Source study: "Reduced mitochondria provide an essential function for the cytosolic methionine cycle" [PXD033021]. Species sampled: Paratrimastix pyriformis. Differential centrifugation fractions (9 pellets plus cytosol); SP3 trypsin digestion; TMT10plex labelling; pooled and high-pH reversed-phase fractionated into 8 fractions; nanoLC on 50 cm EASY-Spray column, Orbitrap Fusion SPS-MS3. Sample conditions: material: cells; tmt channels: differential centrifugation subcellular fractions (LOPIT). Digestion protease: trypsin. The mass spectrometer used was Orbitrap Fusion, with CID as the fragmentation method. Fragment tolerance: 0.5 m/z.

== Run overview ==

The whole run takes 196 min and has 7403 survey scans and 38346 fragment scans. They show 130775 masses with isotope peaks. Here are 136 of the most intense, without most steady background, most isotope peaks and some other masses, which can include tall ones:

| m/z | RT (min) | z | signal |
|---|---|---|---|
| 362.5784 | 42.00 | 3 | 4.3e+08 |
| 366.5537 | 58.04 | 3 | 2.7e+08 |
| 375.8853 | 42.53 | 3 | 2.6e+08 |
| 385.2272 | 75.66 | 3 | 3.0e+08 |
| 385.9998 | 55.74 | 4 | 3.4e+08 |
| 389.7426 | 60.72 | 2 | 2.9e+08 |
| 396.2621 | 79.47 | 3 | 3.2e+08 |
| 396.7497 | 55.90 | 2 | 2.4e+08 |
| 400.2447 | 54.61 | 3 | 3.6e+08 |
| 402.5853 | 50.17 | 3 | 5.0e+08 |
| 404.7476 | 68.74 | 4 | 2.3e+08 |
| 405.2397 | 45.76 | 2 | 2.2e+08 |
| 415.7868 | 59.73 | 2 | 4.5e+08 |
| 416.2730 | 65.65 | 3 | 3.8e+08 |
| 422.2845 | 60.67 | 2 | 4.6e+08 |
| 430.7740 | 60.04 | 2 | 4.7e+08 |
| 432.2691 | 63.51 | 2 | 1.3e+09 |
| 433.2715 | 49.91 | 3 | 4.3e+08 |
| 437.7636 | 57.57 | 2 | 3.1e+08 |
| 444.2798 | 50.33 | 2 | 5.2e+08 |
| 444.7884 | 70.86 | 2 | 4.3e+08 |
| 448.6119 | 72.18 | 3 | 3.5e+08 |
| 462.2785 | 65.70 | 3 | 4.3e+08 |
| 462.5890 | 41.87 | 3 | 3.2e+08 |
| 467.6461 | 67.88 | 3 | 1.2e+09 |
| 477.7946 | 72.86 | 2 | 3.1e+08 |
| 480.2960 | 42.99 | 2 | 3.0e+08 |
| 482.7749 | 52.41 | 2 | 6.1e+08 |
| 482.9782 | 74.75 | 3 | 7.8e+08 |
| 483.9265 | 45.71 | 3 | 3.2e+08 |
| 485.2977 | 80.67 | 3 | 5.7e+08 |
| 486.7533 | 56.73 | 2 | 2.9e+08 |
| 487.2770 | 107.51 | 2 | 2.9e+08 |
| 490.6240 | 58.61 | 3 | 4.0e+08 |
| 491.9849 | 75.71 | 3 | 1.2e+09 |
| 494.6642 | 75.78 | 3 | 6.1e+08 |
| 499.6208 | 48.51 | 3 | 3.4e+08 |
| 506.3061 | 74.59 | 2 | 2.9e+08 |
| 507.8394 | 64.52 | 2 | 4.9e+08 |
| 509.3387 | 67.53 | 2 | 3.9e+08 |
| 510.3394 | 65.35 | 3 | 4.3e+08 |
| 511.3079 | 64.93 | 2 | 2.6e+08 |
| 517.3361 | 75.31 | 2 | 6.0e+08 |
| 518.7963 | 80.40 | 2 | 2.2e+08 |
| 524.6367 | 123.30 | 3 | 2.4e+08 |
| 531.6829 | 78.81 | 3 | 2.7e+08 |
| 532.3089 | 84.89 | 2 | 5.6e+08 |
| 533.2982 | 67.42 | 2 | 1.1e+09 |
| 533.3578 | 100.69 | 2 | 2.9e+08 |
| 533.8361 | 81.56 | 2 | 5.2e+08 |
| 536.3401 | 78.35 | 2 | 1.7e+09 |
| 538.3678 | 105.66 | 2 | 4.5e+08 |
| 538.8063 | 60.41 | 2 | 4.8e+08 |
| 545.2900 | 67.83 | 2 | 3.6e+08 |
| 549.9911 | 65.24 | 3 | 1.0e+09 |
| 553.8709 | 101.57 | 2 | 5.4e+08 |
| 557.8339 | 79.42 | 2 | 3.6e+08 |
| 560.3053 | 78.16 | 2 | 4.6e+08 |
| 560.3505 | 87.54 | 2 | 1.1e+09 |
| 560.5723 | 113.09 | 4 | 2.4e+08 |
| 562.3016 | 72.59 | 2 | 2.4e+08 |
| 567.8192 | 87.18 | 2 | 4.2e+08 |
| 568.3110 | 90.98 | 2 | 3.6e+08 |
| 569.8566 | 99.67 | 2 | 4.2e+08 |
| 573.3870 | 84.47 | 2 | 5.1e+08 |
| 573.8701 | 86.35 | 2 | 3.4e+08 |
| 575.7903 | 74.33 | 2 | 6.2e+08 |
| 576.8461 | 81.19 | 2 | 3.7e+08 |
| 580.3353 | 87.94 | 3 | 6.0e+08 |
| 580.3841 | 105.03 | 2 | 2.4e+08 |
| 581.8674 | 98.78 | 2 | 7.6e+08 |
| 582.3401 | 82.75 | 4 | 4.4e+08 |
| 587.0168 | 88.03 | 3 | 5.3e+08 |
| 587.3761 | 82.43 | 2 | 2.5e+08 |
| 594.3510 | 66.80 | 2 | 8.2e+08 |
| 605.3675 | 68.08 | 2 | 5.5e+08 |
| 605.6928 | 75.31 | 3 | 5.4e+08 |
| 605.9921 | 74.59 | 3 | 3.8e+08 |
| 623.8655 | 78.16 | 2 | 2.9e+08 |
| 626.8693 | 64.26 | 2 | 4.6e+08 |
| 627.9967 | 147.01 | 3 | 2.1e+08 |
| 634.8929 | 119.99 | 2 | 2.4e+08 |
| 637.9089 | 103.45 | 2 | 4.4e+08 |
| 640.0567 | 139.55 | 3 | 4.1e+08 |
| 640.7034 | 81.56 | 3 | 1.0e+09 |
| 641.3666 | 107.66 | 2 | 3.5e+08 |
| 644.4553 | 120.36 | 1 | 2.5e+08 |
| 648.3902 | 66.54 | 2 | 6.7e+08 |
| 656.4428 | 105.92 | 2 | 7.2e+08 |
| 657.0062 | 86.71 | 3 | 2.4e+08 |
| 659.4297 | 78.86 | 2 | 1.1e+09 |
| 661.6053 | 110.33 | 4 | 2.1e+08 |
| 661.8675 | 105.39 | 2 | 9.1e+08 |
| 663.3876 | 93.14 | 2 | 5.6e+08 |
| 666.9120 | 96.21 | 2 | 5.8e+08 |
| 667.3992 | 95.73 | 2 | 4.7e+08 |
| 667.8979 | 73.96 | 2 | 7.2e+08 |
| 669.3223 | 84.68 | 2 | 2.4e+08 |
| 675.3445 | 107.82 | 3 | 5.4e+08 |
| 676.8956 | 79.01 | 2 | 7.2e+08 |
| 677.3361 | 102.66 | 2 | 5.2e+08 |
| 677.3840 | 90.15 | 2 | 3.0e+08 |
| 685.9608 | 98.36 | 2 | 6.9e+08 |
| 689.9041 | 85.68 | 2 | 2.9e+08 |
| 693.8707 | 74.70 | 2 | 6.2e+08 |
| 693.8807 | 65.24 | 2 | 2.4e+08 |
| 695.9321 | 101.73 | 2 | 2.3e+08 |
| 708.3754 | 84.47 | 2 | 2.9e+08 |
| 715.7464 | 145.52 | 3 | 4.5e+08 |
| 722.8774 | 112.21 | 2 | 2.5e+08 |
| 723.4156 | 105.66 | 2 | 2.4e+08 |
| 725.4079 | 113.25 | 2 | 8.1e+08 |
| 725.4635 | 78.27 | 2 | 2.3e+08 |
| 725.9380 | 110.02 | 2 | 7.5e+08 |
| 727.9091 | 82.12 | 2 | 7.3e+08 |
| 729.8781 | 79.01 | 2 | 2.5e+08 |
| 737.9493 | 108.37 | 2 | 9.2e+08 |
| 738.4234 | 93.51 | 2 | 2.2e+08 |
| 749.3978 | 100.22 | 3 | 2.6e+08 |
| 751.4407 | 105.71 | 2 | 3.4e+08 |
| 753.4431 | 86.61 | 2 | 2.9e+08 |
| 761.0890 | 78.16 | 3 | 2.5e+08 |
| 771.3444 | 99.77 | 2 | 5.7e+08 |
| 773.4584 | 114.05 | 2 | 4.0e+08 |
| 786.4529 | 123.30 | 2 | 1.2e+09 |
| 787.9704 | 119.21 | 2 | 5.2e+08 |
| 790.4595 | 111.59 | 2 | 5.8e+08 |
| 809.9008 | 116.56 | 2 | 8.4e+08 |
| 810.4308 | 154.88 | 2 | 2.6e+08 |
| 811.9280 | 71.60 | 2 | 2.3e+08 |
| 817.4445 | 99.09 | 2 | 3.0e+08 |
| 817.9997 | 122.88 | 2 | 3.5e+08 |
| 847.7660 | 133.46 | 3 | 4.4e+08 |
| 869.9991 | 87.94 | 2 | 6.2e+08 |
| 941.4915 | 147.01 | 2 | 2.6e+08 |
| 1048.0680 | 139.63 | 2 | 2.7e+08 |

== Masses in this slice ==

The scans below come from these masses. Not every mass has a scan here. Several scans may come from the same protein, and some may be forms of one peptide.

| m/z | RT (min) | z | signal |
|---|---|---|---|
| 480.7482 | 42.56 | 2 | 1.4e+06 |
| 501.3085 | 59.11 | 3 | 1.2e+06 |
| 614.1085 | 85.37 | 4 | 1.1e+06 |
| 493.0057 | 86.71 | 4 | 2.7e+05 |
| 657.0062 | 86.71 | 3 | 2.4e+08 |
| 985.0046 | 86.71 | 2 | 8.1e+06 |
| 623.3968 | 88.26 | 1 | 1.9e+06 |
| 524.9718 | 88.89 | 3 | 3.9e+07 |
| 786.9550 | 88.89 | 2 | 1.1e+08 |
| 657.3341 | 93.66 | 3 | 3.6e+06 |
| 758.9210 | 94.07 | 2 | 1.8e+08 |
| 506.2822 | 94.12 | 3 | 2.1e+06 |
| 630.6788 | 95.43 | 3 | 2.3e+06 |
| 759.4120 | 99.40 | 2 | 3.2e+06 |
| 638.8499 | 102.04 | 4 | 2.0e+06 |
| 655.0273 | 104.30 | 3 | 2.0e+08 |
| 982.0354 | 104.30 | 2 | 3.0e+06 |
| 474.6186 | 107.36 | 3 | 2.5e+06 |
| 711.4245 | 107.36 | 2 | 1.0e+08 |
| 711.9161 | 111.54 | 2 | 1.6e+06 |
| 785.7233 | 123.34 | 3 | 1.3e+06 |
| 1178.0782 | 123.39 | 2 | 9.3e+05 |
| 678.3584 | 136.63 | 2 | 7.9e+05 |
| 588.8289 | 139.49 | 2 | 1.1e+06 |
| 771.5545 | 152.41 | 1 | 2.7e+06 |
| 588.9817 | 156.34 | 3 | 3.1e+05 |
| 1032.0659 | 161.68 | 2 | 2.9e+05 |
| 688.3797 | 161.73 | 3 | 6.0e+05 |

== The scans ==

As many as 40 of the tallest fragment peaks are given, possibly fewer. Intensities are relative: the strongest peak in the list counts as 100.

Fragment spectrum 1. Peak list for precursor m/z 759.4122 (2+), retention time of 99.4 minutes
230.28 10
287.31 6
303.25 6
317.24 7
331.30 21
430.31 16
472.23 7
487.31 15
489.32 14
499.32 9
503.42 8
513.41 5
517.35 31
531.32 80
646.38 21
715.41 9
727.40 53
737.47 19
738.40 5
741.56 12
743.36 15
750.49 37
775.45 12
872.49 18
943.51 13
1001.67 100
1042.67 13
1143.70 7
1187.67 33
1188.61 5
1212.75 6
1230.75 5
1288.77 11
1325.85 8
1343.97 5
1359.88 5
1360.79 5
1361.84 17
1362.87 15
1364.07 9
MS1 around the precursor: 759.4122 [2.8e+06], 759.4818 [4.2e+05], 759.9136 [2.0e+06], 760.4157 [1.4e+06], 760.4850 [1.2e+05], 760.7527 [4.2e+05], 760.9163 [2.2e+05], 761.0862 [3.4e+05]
Assignments:
1001.67	y(9)
750.49	precursor-H2O^2
1187.67	y(10)
517.35	b(2)
646.38	y(6)
331.30	b(1)
872.49	b(5)
743.36	b(4)
489.32	a(2)
943.51	b(6)
1042.67	b(7)
775.45	y(7)
715.41	a(4)
499.32	b(2)-H2O
1325.85	b(10)-H2O
1143.70	b(8)
1212.75	b(9)-H2O
303.25	a(1)
1188.61	y(10) 13C
1230.75	b(9)
Match: (+229.16)-TWPQ(+0.98)EAVTSIR
Confidence in the match: 98%
Alternatives: nothing close
Protein: Uncharacterized protein (PAPYR_6440, A0ABQ8UF94)

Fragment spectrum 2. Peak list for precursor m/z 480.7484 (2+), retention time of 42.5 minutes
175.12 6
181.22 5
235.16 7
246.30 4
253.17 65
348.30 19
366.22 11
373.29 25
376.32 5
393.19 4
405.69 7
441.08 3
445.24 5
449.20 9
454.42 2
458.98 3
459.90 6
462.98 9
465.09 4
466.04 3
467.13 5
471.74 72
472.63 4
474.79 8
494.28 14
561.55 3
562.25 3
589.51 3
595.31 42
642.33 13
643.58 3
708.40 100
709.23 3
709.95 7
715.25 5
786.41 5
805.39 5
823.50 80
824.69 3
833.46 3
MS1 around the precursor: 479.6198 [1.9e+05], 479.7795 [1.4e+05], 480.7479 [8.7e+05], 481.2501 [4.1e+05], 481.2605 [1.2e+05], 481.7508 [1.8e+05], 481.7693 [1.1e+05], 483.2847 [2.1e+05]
Assignments:
708.40	y(6)
823.50	y(7)
471.74	precursor-H2O^2
253.17	b(2)
595.31	y(5)
348.30	b(3)-H2O
494.28	y(4)
366.22	b(3)
449.20	b(4)-H2O
235.16	b(2)-H2O
175.12	y(1)
805.39	y(7)-H2O
467.13	b(4)
786.41	b(7)
715.25	b(6)
246.30	y(2)
393.19	y(3)
824.69	y(7) 13C
709.23	y(6) 13C
Match: HDLTTFAR
Confidence in the match: 99%
Alternatives: nothing close
Protein: Uncharacterized protein (PAPYR_6440, A0ABQ8UF94)

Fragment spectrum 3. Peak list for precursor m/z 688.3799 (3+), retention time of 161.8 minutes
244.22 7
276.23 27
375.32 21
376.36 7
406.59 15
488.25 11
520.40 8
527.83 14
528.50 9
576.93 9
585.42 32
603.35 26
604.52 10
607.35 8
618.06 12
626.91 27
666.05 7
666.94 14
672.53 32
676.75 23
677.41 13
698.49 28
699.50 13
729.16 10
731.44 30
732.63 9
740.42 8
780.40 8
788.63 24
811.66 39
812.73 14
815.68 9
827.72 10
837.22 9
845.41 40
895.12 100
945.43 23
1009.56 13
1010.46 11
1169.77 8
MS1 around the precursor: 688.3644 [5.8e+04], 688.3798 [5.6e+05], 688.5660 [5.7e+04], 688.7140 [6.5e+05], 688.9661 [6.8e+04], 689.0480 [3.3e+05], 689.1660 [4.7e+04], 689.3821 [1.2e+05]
Assignments:
845.41	b(12)^2
811.66	b(5)
585.42	b(3) or b(8)^2
731.44	y(6)
698.49	b(4)
276.23	y(2)
626.91	y(10)^2
603.35	y(5)
788.63	b(11)^2
945.43	b(14)^2
375.32	y(3)
666.94	b(9)^2
812.73	b(5) 13C
527.83	b(7)^2
699.50	b(4) 13C
1009.56	y(8)
618.06	y(10)-H2O^2
488.25	y(4)
604.52	y(5) 13C
732.63	y(6) 13C
1169.77	b(8)
376.36	y(3) 13C
Match: (+229.16)-LIELLNEDYQDLVTR
Confidence in the match: 99%
Alternatives: nothing close
Protein: Uncharacterized protein (PAPYR_6440, A0ABQ8UF94)

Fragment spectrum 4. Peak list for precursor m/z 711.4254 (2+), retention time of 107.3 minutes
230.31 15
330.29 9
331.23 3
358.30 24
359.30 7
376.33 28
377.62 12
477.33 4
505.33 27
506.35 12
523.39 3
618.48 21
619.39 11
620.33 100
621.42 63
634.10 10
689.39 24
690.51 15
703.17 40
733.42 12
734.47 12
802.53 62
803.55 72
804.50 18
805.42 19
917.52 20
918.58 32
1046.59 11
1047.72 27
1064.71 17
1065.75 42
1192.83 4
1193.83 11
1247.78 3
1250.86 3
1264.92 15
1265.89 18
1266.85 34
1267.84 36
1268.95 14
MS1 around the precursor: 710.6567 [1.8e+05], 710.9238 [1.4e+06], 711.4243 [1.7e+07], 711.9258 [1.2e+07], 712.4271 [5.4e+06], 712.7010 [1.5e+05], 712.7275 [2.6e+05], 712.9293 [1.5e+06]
Assignments:
620.33	b(3)
802.53	y(5)
376.33	y(1)
505.33	b(2) or y(2)
689.39	y(4)
358.30	b(1)
618.48	y(3)
917.52	b(6) or y(6)
804.50	b(5)
1064.71	y(7)
733.42	b(4)
619.39	y(3) 13C
1046.59	b(7)
330.29	a(1)
477.33	a(2)
Match: (+229.16)-QFDLALEK(+229.16)
Confidence in the match: 99%
Alternatives: nothing close
Protein: Uncharacterized protein (PAPYR_6440, A0ABQ8UF94)

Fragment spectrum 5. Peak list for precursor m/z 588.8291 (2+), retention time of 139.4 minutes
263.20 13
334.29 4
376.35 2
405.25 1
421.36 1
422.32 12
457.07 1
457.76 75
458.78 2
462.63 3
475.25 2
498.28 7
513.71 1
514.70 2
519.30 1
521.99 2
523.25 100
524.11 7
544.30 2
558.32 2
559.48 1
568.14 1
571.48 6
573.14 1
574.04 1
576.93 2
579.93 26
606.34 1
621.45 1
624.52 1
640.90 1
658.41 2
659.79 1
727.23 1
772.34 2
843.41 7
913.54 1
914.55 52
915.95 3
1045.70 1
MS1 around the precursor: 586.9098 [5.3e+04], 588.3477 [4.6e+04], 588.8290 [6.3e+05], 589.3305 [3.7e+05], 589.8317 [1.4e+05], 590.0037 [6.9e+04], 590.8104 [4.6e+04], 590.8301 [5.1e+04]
Assignments:
914.55	b(7)
579.93	precursor-H2O^2
263.20	y(2)
843.41	b(6)
571.48	b(3)
334.29	y(3)
658.41	b(4)
Match: (+229.16)-DILSNAAML
Confidence in the match: 99%
Alternatives: nothing close
Protein: Uncharacterized protein (PAPYR_6440, A0ABQ8UF94)

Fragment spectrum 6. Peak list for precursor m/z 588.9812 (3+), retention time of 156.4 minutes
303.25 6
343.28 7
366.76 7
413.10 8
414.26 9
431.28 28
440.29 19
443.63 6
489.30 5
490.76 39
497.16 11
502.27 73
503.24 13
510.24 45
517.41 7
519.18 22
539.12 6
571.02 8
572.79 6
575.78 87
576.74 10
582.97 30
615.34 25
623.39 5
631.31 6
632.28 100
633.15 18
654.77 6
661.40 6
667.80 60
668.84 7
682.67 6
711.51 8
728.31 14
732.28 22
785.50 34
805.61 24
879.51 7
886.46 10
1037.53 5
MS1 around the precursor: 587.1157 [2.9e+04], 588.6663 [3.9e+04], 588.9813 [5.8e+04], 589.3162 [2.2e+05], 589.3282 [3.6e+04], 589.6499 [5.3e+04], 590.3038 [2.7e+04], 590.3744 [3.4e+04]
Assignments:
632.28	b(11)^2
575.78	b(10)^2
502.27	y(4)
667.80	b(12)^2
510.24	b(9)-H2O^2
490.76	b(8)^2
785.50	y(7)
582.97	precursor-H2O^3
431.28	y(3)
615.34	y(5)
805.61	b(14)^2
732.28	b(6) or b(13)^2
519.18	b(9)^2
440.29	b(7)^2
728.31	y(6)
503.24	y(4) 13C
886.46	y(8)
414.26	y(3)-NH3
711.51	y(6)-NH3
413.10	y(3)-H2O
517.41	y(9)^2
879.51	b(7)
303.25	y(2)
661.40	b(5)
443.63	y(8)^2
1037.53	b(9)
623.39	b(11)-H2O^2
489.30	b(3)
Match: (+229.16)-GAMTAAFTGLLAQFH
Confidence in the match: 99%
Alternatives: nothing close
Protein: Uncharacterized protein (PAPYR_6440, A0ABQ8UF94)

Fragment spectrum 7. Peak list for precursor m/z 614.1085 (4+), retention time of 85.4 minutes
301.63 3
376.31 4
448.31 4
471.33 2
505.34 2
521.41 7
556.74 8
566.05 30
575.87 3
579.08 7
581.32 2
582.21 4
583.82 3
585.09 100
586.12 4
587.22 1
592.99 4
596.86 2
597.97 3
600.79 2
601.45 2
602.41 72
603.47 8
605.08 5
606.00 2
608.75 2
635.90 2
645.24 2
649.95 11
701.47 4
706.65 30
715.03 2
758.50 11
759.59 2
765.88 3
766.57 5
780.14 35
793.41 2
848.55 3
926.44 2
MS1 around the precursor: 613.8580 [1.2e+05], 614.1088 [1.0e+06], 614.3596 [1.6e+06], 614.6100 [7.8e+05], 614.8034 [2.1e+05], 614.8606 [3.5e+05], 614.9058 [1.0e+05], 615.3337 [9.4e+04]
Assignments:
585.09	b(13)^3 or b(8)-NH3^2
602.41	y(3)
780.14	b(11)^2
566.05	b(12)^3
706.65	b(10)^2
758.50	y(5)
649.95	b(9)^2
603.47	y(3) 13C
521.41	b(6)^2
376.31	y(1)
701.47	y(4)
448.31	y(6)^2
848.55	b(12)^2
505.34	y(2)
759.59	y(5) 13C
Match: (+229.16)-AK(+229.16)PNGDGSILFHGVPEK(+229.16)
Confidence in the match: 99%
Alternatives: nothing close
Protein: Uncharacterized protein (PAPYR_6440, A0ABQ8UF94)

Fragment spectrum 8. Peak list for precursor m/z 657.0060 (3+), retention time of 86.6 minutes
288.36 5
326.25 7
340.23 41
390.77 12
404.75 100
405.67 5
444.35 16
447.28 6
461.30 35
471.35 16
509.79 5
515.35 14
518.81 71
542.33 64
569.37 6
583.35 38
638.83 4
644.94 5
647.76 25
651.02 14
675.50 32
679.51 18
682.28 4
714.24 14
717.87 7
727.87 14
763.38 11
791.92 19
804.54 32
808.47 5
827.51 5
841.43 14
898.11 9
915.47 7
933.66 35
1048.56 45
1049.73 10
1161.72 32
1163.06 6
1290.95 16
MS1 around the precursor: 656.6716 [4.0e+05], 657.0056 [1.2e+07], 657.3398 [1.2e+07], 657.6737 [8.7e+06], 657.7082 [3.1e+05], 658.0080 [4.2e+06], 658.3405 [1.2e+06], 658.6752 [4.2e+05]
Assignments:
404.75	b(6)^2
518.81	b(8)^2
542.33	b(4)
1048.56	y(9)
340.23	b(5)^2 or b(2)-H2O
583.35	b(9)^2
461.30	b(7)^2
933.66	y(8)
804.54	y(7)
1161.72	y(10)
675.50	y(6)
647.76	b(10)^2
791.92	b(13)^2
679.51	b(5)
444.35	y(4)
471.35	b(3)
841.43	b(14)^2
515.35	y(5)
714.24	y(12)^2
651.02	precursor-H2O^3
727.87	b(11)^2
763.38	b(12)^2
1049.73	y(9) 13C
898.11	b(15)^2
915.47	y(8)-H2O
288.36	y(2)
808.47	b(6)
509.79	b(8)-H2O^2
638.83	b(10)-H2O^2
Match: (+229.16)-AGLAHELDEEC(+57.02)AGVIR
Confidence in the match: 99%
Alternatives: nothing close
Protein: Uncharacterized protein (PAPYR_6440, A0ABQ8UF94)

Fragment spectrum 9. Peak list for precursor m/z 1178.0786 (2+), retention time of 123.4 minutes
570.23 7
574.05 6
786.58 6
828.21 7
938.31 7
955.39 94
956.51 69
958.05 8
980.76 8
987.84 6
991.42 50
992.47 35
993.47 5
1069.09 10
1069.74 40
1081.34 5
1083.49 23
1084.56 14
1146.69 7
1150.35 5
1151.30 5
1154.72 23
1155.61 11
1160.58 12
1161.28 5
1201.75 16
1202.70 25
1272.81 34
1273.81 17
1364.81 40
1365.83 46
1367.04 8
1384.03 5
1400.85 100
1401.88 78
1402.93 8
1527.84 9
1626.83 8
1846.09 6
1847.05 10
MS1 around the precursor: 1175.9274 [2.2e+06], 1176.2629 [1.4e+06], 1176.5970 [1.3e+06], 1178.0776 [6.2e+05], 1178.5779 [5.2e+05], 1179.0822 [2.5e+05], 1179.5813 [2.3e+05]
Assignments:
1400.85	b(12)
955.39	y(8)
1401.88	b(12) 13C
956.51	y(8) 13C
991.42	b(8)
1364.81	y(12)
992.47	b(8) 13C
1272.81	b(11)
1154.72	y(10)
1083.49	y(9)
1273.81	b(11) 13C
1201.75	b(10)
1084.56	y(9) 13C
1155.61	y(10) 13C
1527.84	y(13)
570.23	b(4)
1846.09	b(16)
Match: (+229.16)-GGPEGSNYPIAQPQGYQYSL
Confidence in the match: 90%
Alternatives: nothing close
Protein: Uncharacterized protein (PAPYR_6440, A0ABQ8UF94)

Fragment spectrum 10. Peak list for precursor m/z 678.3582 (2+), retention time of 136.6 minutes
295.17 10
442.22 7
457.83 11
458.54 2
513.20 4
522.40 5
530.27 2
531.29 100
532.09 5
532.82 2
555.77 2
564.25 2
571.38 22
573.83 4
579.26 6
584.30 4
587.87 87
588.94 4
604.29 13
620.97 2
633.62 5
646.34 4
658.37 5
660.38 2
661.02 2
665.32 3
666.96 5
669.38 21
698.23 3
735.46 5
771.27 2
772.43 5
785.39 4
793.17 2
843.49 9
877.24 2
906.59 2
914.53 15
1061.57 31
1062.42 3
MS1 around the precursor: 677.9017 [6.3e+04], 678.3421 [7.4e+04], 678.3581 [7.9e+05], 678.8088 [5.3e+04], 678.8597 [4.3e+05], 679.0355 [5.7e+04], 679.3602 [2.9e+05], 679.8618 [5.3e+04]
Relative to scan 5, the neutral mass is about 179.06 Da heavier. Recurring here: that scan's b(3), b(4), b(6) and b(7). Moved by the same mass: that scan's y(2) to 442.22 (y(3) here), y(3) to 513.20 (y(4) here).
Assignments:
1061.57	b(8)
571.38	b(3)
669.38	precursor-H2O^2
914.53	b(7)
295.17	y(2)
843.49	b(6)
442.22	y(3)
658.37	b(4)
772.43	b(5)
785.39	y(7)
513.20	y(4)
584.30	y(5)
698.23	y(6)
1062.42	b(8) 13C
Match: (+229.16)-DILSNAAM(+15.99)LY
Confidence in the match: 99%
Alternatives: nothing close
Protein: Uncharacterized protein (PAPYR_6440, A0ABQ8UF94)

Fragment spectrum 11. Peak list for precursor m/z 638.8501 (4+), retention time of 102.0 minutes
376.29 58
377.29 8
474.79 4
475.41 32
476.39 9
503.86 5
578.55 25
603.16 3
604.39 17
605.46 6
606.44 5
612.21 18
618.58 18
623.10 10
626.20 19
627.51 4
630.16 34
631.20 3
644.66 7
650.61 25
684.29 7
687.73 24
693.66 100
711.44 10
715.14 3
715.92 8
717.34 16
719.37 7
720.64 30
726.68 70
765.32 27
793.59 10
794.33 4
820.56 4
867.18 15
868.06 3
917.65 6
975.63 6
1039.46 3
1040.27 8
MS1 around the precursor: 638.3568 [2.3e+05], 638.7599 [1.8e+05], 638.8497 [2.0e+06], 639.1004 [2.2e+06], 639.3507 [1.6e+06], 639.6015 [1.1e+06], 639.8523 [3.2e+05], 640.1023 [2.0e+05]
Assignments:
693.66	b(15)^3
726.68	b(16)^3
376.29	y(1)
475.41	y(2)
765.32	b(10)^2
650.61	b(14)^3
578.55	b(12)^3
612.21	b(13)^3
604.39	y(3)
717.34	y(10)^2
867.18	b(12)^2
793.59	b(11)^2
476.39	y(2) 13C
719.37	y(4)
684.29	y(15)^3
917.65	b(13)^2
605.46	y(3) 13C
820.56	y(5)
1039.46	b(15)^2
Match: (+229.16)-C(+57.02)ILHLRPYFVGM(+15.99)TDEVK(+229.16)
Confidence in the match: 99%
Alternatives: nothing close
Protein: Uncharacterized protein (PAPYR_6440, A0ABQ8UF94)

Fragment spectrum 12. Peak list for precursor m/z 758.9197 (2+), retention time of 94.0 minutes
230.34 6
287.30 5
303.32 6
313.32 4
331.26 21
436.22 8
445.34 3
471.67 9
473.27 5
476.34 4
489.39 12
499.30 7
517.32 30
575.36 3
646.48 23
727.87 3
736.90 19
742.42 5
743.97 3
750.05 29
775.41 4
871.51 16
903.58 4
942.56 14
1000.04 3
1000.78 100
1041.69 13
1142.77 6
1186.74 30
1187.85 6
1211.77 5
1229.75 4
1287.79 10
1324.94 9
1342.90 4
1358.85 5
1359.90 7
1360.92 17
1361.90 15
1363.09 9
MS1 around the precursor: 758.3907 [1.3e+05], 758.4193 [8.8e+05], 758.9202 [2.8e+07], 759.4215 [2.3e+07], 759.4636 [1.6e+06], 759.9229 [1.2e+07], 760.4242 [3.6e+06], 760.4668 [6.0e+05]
Compared with scan 1, this peptide measures about 0.98 Da lighter. The peaks in common include that scan's b(1), b(2), y(6) and y(7).
Assignments:
1000.78	y(9)
517.32	b(2)
1186.74	y(10)
750.05	precursor-H2O^2
646.48	y(6)
331.26	b(1)
871.51	b(5)
942.56	b(6)
1041.69	b(7)
489.39	a(2)
499.30	b(2)-H2O
303.32	a(1)
1142.77	b(8)
1187.85	y(10) 13C
742.42	b(4)
1211.77	b(9)-H2O
903.58	y(8)
775.41	y(7)
476.34	y(4)
1342.90	b(10)
1229.75	b(9)
575.36	y(5)
Match: (+229.16)-TWPQEAVTSIR
Confidence in the match: 99%
Alternatives: nothing close
Protein: Uncharacterized protein (PAPYR_6440, A0ABQ8UF94)

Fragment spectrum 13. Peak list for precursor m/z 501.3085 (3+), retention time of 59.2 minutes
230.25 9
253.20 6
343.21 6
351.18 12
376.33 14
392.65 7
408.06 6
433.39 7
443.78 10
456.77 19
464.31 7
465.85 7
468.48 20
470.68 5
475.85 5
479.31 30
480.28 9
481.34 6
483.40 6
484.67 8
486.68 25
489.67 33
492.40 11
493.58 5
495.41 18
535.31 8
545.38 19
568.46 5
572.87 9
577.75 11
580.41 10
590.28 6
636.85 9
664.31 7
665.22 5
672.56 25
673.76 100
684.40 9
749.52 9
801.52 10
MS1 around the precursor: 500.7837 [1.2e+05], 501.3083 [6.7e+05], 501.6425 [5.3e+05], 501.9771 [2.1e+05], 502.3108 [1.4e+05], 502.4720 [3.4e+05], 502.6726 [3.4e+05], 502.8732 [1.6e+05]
Assignments:
489.67	y(2)
479.31	y(6)^2
456.77	b(6)^2
545.38	b(3)
495.41	precursor-H2O^3
376.33	y(1)
351.18	b(4)^2
580.41	y(8)^2
801.52	y(5)
590.28	y(3)
343.21	b(1)
Match: (+229.16)-ISDRPNTLK(+229.16)
Confidence in the match: 99%
Alternatives: nothing close
Protein: Uncharacterized protein (PAPYR_6440, A0ABQ8UF94)

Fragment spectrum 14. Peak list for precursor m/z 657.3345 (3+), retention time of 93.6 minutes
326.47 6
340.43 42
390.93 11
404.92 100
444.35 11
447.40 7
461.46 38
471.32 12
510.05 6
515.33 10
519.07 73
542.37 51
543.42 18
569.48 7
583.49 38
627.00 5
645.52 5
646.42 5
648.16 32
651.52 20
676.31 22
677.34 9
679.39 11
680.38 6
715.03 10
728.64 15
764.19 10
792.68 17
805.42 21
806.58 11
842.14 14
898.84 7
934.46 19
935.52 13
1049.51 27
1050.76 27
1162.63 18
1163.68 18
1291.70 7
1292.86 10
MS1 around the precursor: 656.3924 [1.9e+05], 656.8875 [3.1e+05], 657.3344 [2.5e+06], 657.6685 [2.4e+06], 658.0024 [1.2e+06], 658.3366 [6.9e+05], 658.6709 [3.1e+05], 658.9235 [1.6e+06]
Assignments: none made
Match: unassigned

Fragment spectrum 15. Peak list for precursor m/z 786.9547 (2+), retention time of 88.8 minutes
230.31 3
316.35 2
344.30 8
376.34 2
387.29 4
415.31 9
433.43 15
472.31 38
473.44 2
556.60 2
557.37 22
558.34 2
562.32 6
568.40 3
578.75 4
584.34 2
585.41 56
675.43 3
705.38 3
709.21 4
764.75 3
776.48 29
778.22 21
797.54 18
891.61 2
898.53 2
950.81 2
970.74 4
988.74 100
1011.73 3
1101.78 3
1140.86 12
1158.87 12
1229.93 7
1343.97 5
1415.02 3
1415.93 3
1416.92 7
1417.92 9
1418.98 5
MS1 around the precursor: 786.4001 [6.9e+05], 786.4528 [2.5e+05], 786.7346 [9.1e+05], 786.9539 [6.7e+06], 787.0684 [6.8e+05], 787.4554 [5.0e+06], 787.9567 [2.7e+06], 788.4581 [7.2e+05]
Assignments:
988.74	y(7)
585.41	b(4)
472.31	b(3)
776.48	y(5)
557.37	a(4)
778.22	precursor-H2O^2
797.54	b(6)
433.43	y(2)
1158.87	y(9)
1140.86	b(9) or y(9)-H2O
415.31	b(2)
344.30	b(1)
1229.93	y(10)
562.32	y(3)
970.74	y(7)-H2O
387.29	a(2)
1101.78	y(8)
675.43	y(4)
1011.73	b(8)
568.40	b(4)-NH3
898.53	b(7)
891.61	y(6)
376.34	y(1)
316.35	a(1)
473.44	b(3) 13C
Match: (+229.16)-NAGIPDTLEGK(+229.16)
Confidence in the match: 99%
Alternatives: nothing close
Protein: Uncharacterized protein (PAPYR_6440, A0ABQ8UF94)

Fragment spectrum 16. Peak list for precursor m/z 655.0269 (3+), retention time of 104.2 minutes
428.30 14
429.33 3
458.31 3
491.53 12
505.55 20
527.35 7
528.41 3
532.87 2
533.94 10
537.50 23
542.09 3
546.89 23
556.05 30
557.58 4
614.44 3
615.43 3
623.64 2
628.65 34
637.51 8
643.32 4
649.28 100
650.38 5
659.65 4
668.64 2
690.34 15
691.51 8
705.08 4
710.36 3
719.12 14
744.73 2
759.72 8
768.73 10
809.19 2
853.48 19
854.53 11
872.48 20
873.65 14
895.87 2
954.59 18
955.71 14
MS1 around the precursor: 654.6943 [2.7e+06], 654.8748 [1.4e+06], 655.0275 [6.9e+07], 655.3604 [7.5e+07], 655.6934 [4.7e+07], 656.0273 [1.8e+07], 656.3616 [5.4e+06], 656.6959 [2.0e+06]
Assignments:
649.28	precursor-H2O^3
628.65	b(4) or b(9)-H2O^2
556.05	b(8)^2
537.50	y(9)-H2O^2
872.48	b(6)
505.55	b(7)^2
853.48	y(7)
954.59	y(8)
690.34	y(6)
873.65	b(6) 13C
719.12	b(10)^2
955.71	y(8) 13C
428.30	y(4)
768.73	b(11)^2
691.51	y(6) 13C
637.51	b(9)^2
527.35	y(5)
458.31	b(2)
429.33	y(4) 13C
528.41	y(5) 13C
668.64	y(11)^2
Match: (+229.16)-VEVAPFHTYYVPVGR
Confidence in the match: 99%
Alternatives: nothing close
Protein: Uncharacterized protein (PAPYR_6440, A0ABQ8UF94)

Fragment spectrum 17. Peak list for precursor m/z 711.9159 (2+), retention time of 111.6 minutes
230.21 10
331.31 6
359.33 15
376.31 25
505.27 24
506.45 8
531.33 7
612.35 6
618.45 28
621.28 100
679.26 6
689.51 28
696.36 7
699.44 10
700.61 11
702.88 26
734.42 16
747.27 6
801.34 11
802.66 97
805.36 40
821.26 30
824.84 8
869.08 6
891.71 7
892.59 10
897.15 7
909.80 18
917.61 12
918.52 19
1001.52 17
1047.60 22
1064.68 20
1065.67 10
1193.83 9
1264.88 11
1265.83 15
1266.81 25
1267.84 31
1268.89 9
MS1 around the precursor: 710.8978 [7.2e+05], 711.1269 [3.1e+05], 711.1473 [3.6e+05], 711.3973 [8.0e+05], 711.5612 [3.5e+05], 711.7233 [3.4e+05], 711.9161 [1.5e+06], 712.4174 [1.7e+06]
Relative to scan 4, this peptide measures about 0.98 Da heavier. Recurring here: that scan's y(1), y(3), y(4), y(5) and y(7).
Assignments:
621.28	b(3)
802.66	y(5)
805.36	b(5)
618.45	y(3)
689.51	y(4)
702.88	precursor-H2O^2
376.31	y(1)
505.27	y(2)
1047.60	b(7)
1064.68	y(7)
918.52	b(6)
734.42	b(4)
359.33	b(1) or y(1)-NH3
917.61	y(6)
1065.67	y(7) 13C
331.31	a(1)
Match: (+229.16)-Q(+0.98)FDLALEK(+229.16)
Confidence in the match: 99%
Alternatives: nothing close
Protein: Uncharacterized protein (PAPYR_6440, A0ABQ8UF94)

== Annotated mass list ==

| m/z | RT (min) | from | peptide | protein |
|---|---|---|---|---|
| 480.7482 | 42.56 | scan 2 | HDLTTFAR | Uncharacterized protein (A0ABQ8UF94) |
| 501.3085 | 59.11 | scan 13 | (+229.16)-ISDRPNTLK(+229.16) | Uncharacterized protein (A0ABQ8UF94) |
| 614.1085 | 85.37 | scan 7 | (+229.16)-AK(+229.16)PNGDGSILFHGVPEK(+229.16) | Uncharacterized protein (A0ABQ8UF94) |
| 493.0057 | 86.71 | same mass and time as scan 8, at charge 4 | (+229.16)-AGLAHELDEEC(+57.02)AGVIR | Uncharacterized protein (A0ABQ8UF94) |
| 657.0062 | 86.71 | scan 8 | (+229.16)-AGLAHELDEEC(+57.02)AGVIR | Uncharacterized protein (A0ABQ8UF94) |
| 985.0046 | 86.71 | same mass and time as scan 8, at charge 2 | (+229.16)-AGLAHELDEEC(+57.02)AGVIR | Uncharacterized protein (A0ABQ8UF94) |
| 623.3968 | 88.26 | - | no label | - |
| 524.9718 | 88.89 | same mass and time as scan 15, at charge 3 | (+229.16)-NAGIPDTLEGK(+229.16) | Uncharacterized protein (A0ABQ8UF94) |
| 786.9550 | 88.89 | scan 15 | (+229.16)-NAGIPDTLEGK(+229.16) | Uncharacterized protein (A0ABQ8UF94) |
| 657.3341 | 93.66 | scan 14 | no label | - |
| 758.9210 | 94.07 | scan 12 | (+229.16)-TWPQEAVTSIR | Uncharacterized protein (A0ABQ8UF94) |
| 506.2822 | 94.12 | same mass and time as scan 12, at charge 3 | (+229.16)-TWPQEAVTSIR | Uncharacterized protein (A0ABQ8UF94) |
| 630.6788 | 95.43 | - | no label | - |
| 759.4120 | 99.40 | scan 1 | (+229.16)-TWPQ(+0.98)EAVTSIR | Uncharacterized protein (A0ABQ8UF94) |
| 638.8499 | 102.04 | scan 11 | (+229.16)-C(+57.02)ILHLRPYFVGM(+15.99)TDEVK(+229.16) | Uncharacterized protein (A0ABQ8UF94) |
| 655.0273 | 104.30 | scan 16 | (+229.16)-VEVAPFHTYYVPVGR | Uncharacterized protein (A0ABQ8UF94) |
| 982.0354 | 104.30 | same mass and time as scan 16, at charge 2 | (+229.16)-VEVAPFHTYYVPVGR | Uncharacterized protein (A0ABQ8UF94) |
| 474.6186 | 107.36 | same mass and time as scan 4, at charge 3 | (+229.16)-QFDLALEK(+229.16) | Uncharacterized protein (A0ABQ8UF94) |
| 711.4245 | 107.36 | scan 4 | (+229.16)-QFDLALEK(+229.16) | Uncharacterized protein (A0ABQ8UF94) |
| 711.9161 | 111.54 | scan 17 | (+229.16)-Q(+0.98)FDLALEK(+229.16) | Uncharacterized protein (A0ABQ8UF94) |
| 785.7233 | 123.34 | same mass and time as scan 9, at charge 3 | (+229.16)-GGPEGSNYPIAQPQGYQYSL | Uncharacterized protein (A0ABQ8UF94) |
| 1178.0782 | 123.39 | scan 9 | (+229.16)-GGPEGSNYPIAQPQGYQYSL | Uncharacterized protein (A0ABQ8UF94) |
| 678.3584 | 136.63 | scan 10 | (+229.16)-DILSNAAM(+15.99)LY | Uncharacterized protein (A0ABQ8UF94) |
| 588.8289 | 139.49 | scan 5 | (+229.16)-DILSNAAML | Uncharacterized protein (A0ABQ8UF94) |
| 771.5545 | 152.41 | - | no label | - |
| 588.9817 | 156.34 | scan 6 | (+229.16)-GAMTAAFTGLLAQFH | Uncharacterized protein (A0ABQ8UF94) |
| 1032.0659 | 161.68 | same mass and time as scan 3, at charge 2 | (+229.16)-LIELLNEDYQDLVTR | Uncharacterized protein (A0ABQ8UF94) |
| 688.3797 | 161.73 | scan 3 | (+229.16)-LIELLNEDYQDLVTR | Uncharacterized protein (A0ABQ8UF94) |

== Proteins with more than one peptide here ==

- Scans 1, 2, 3, 4, 5, 6, 7, 8, 9, 10, 11, 12, 13, 15, 16 and 17: 14 peptides of Uncharacterized protein (PAPYR_6440, A0ABQ8UF94). These scans cover residues 58-65, 89-103, 124-156, 159-169, 178-197, 203-212, 228-244, 261-284, 289-296 and 301-326 of its 332 residues.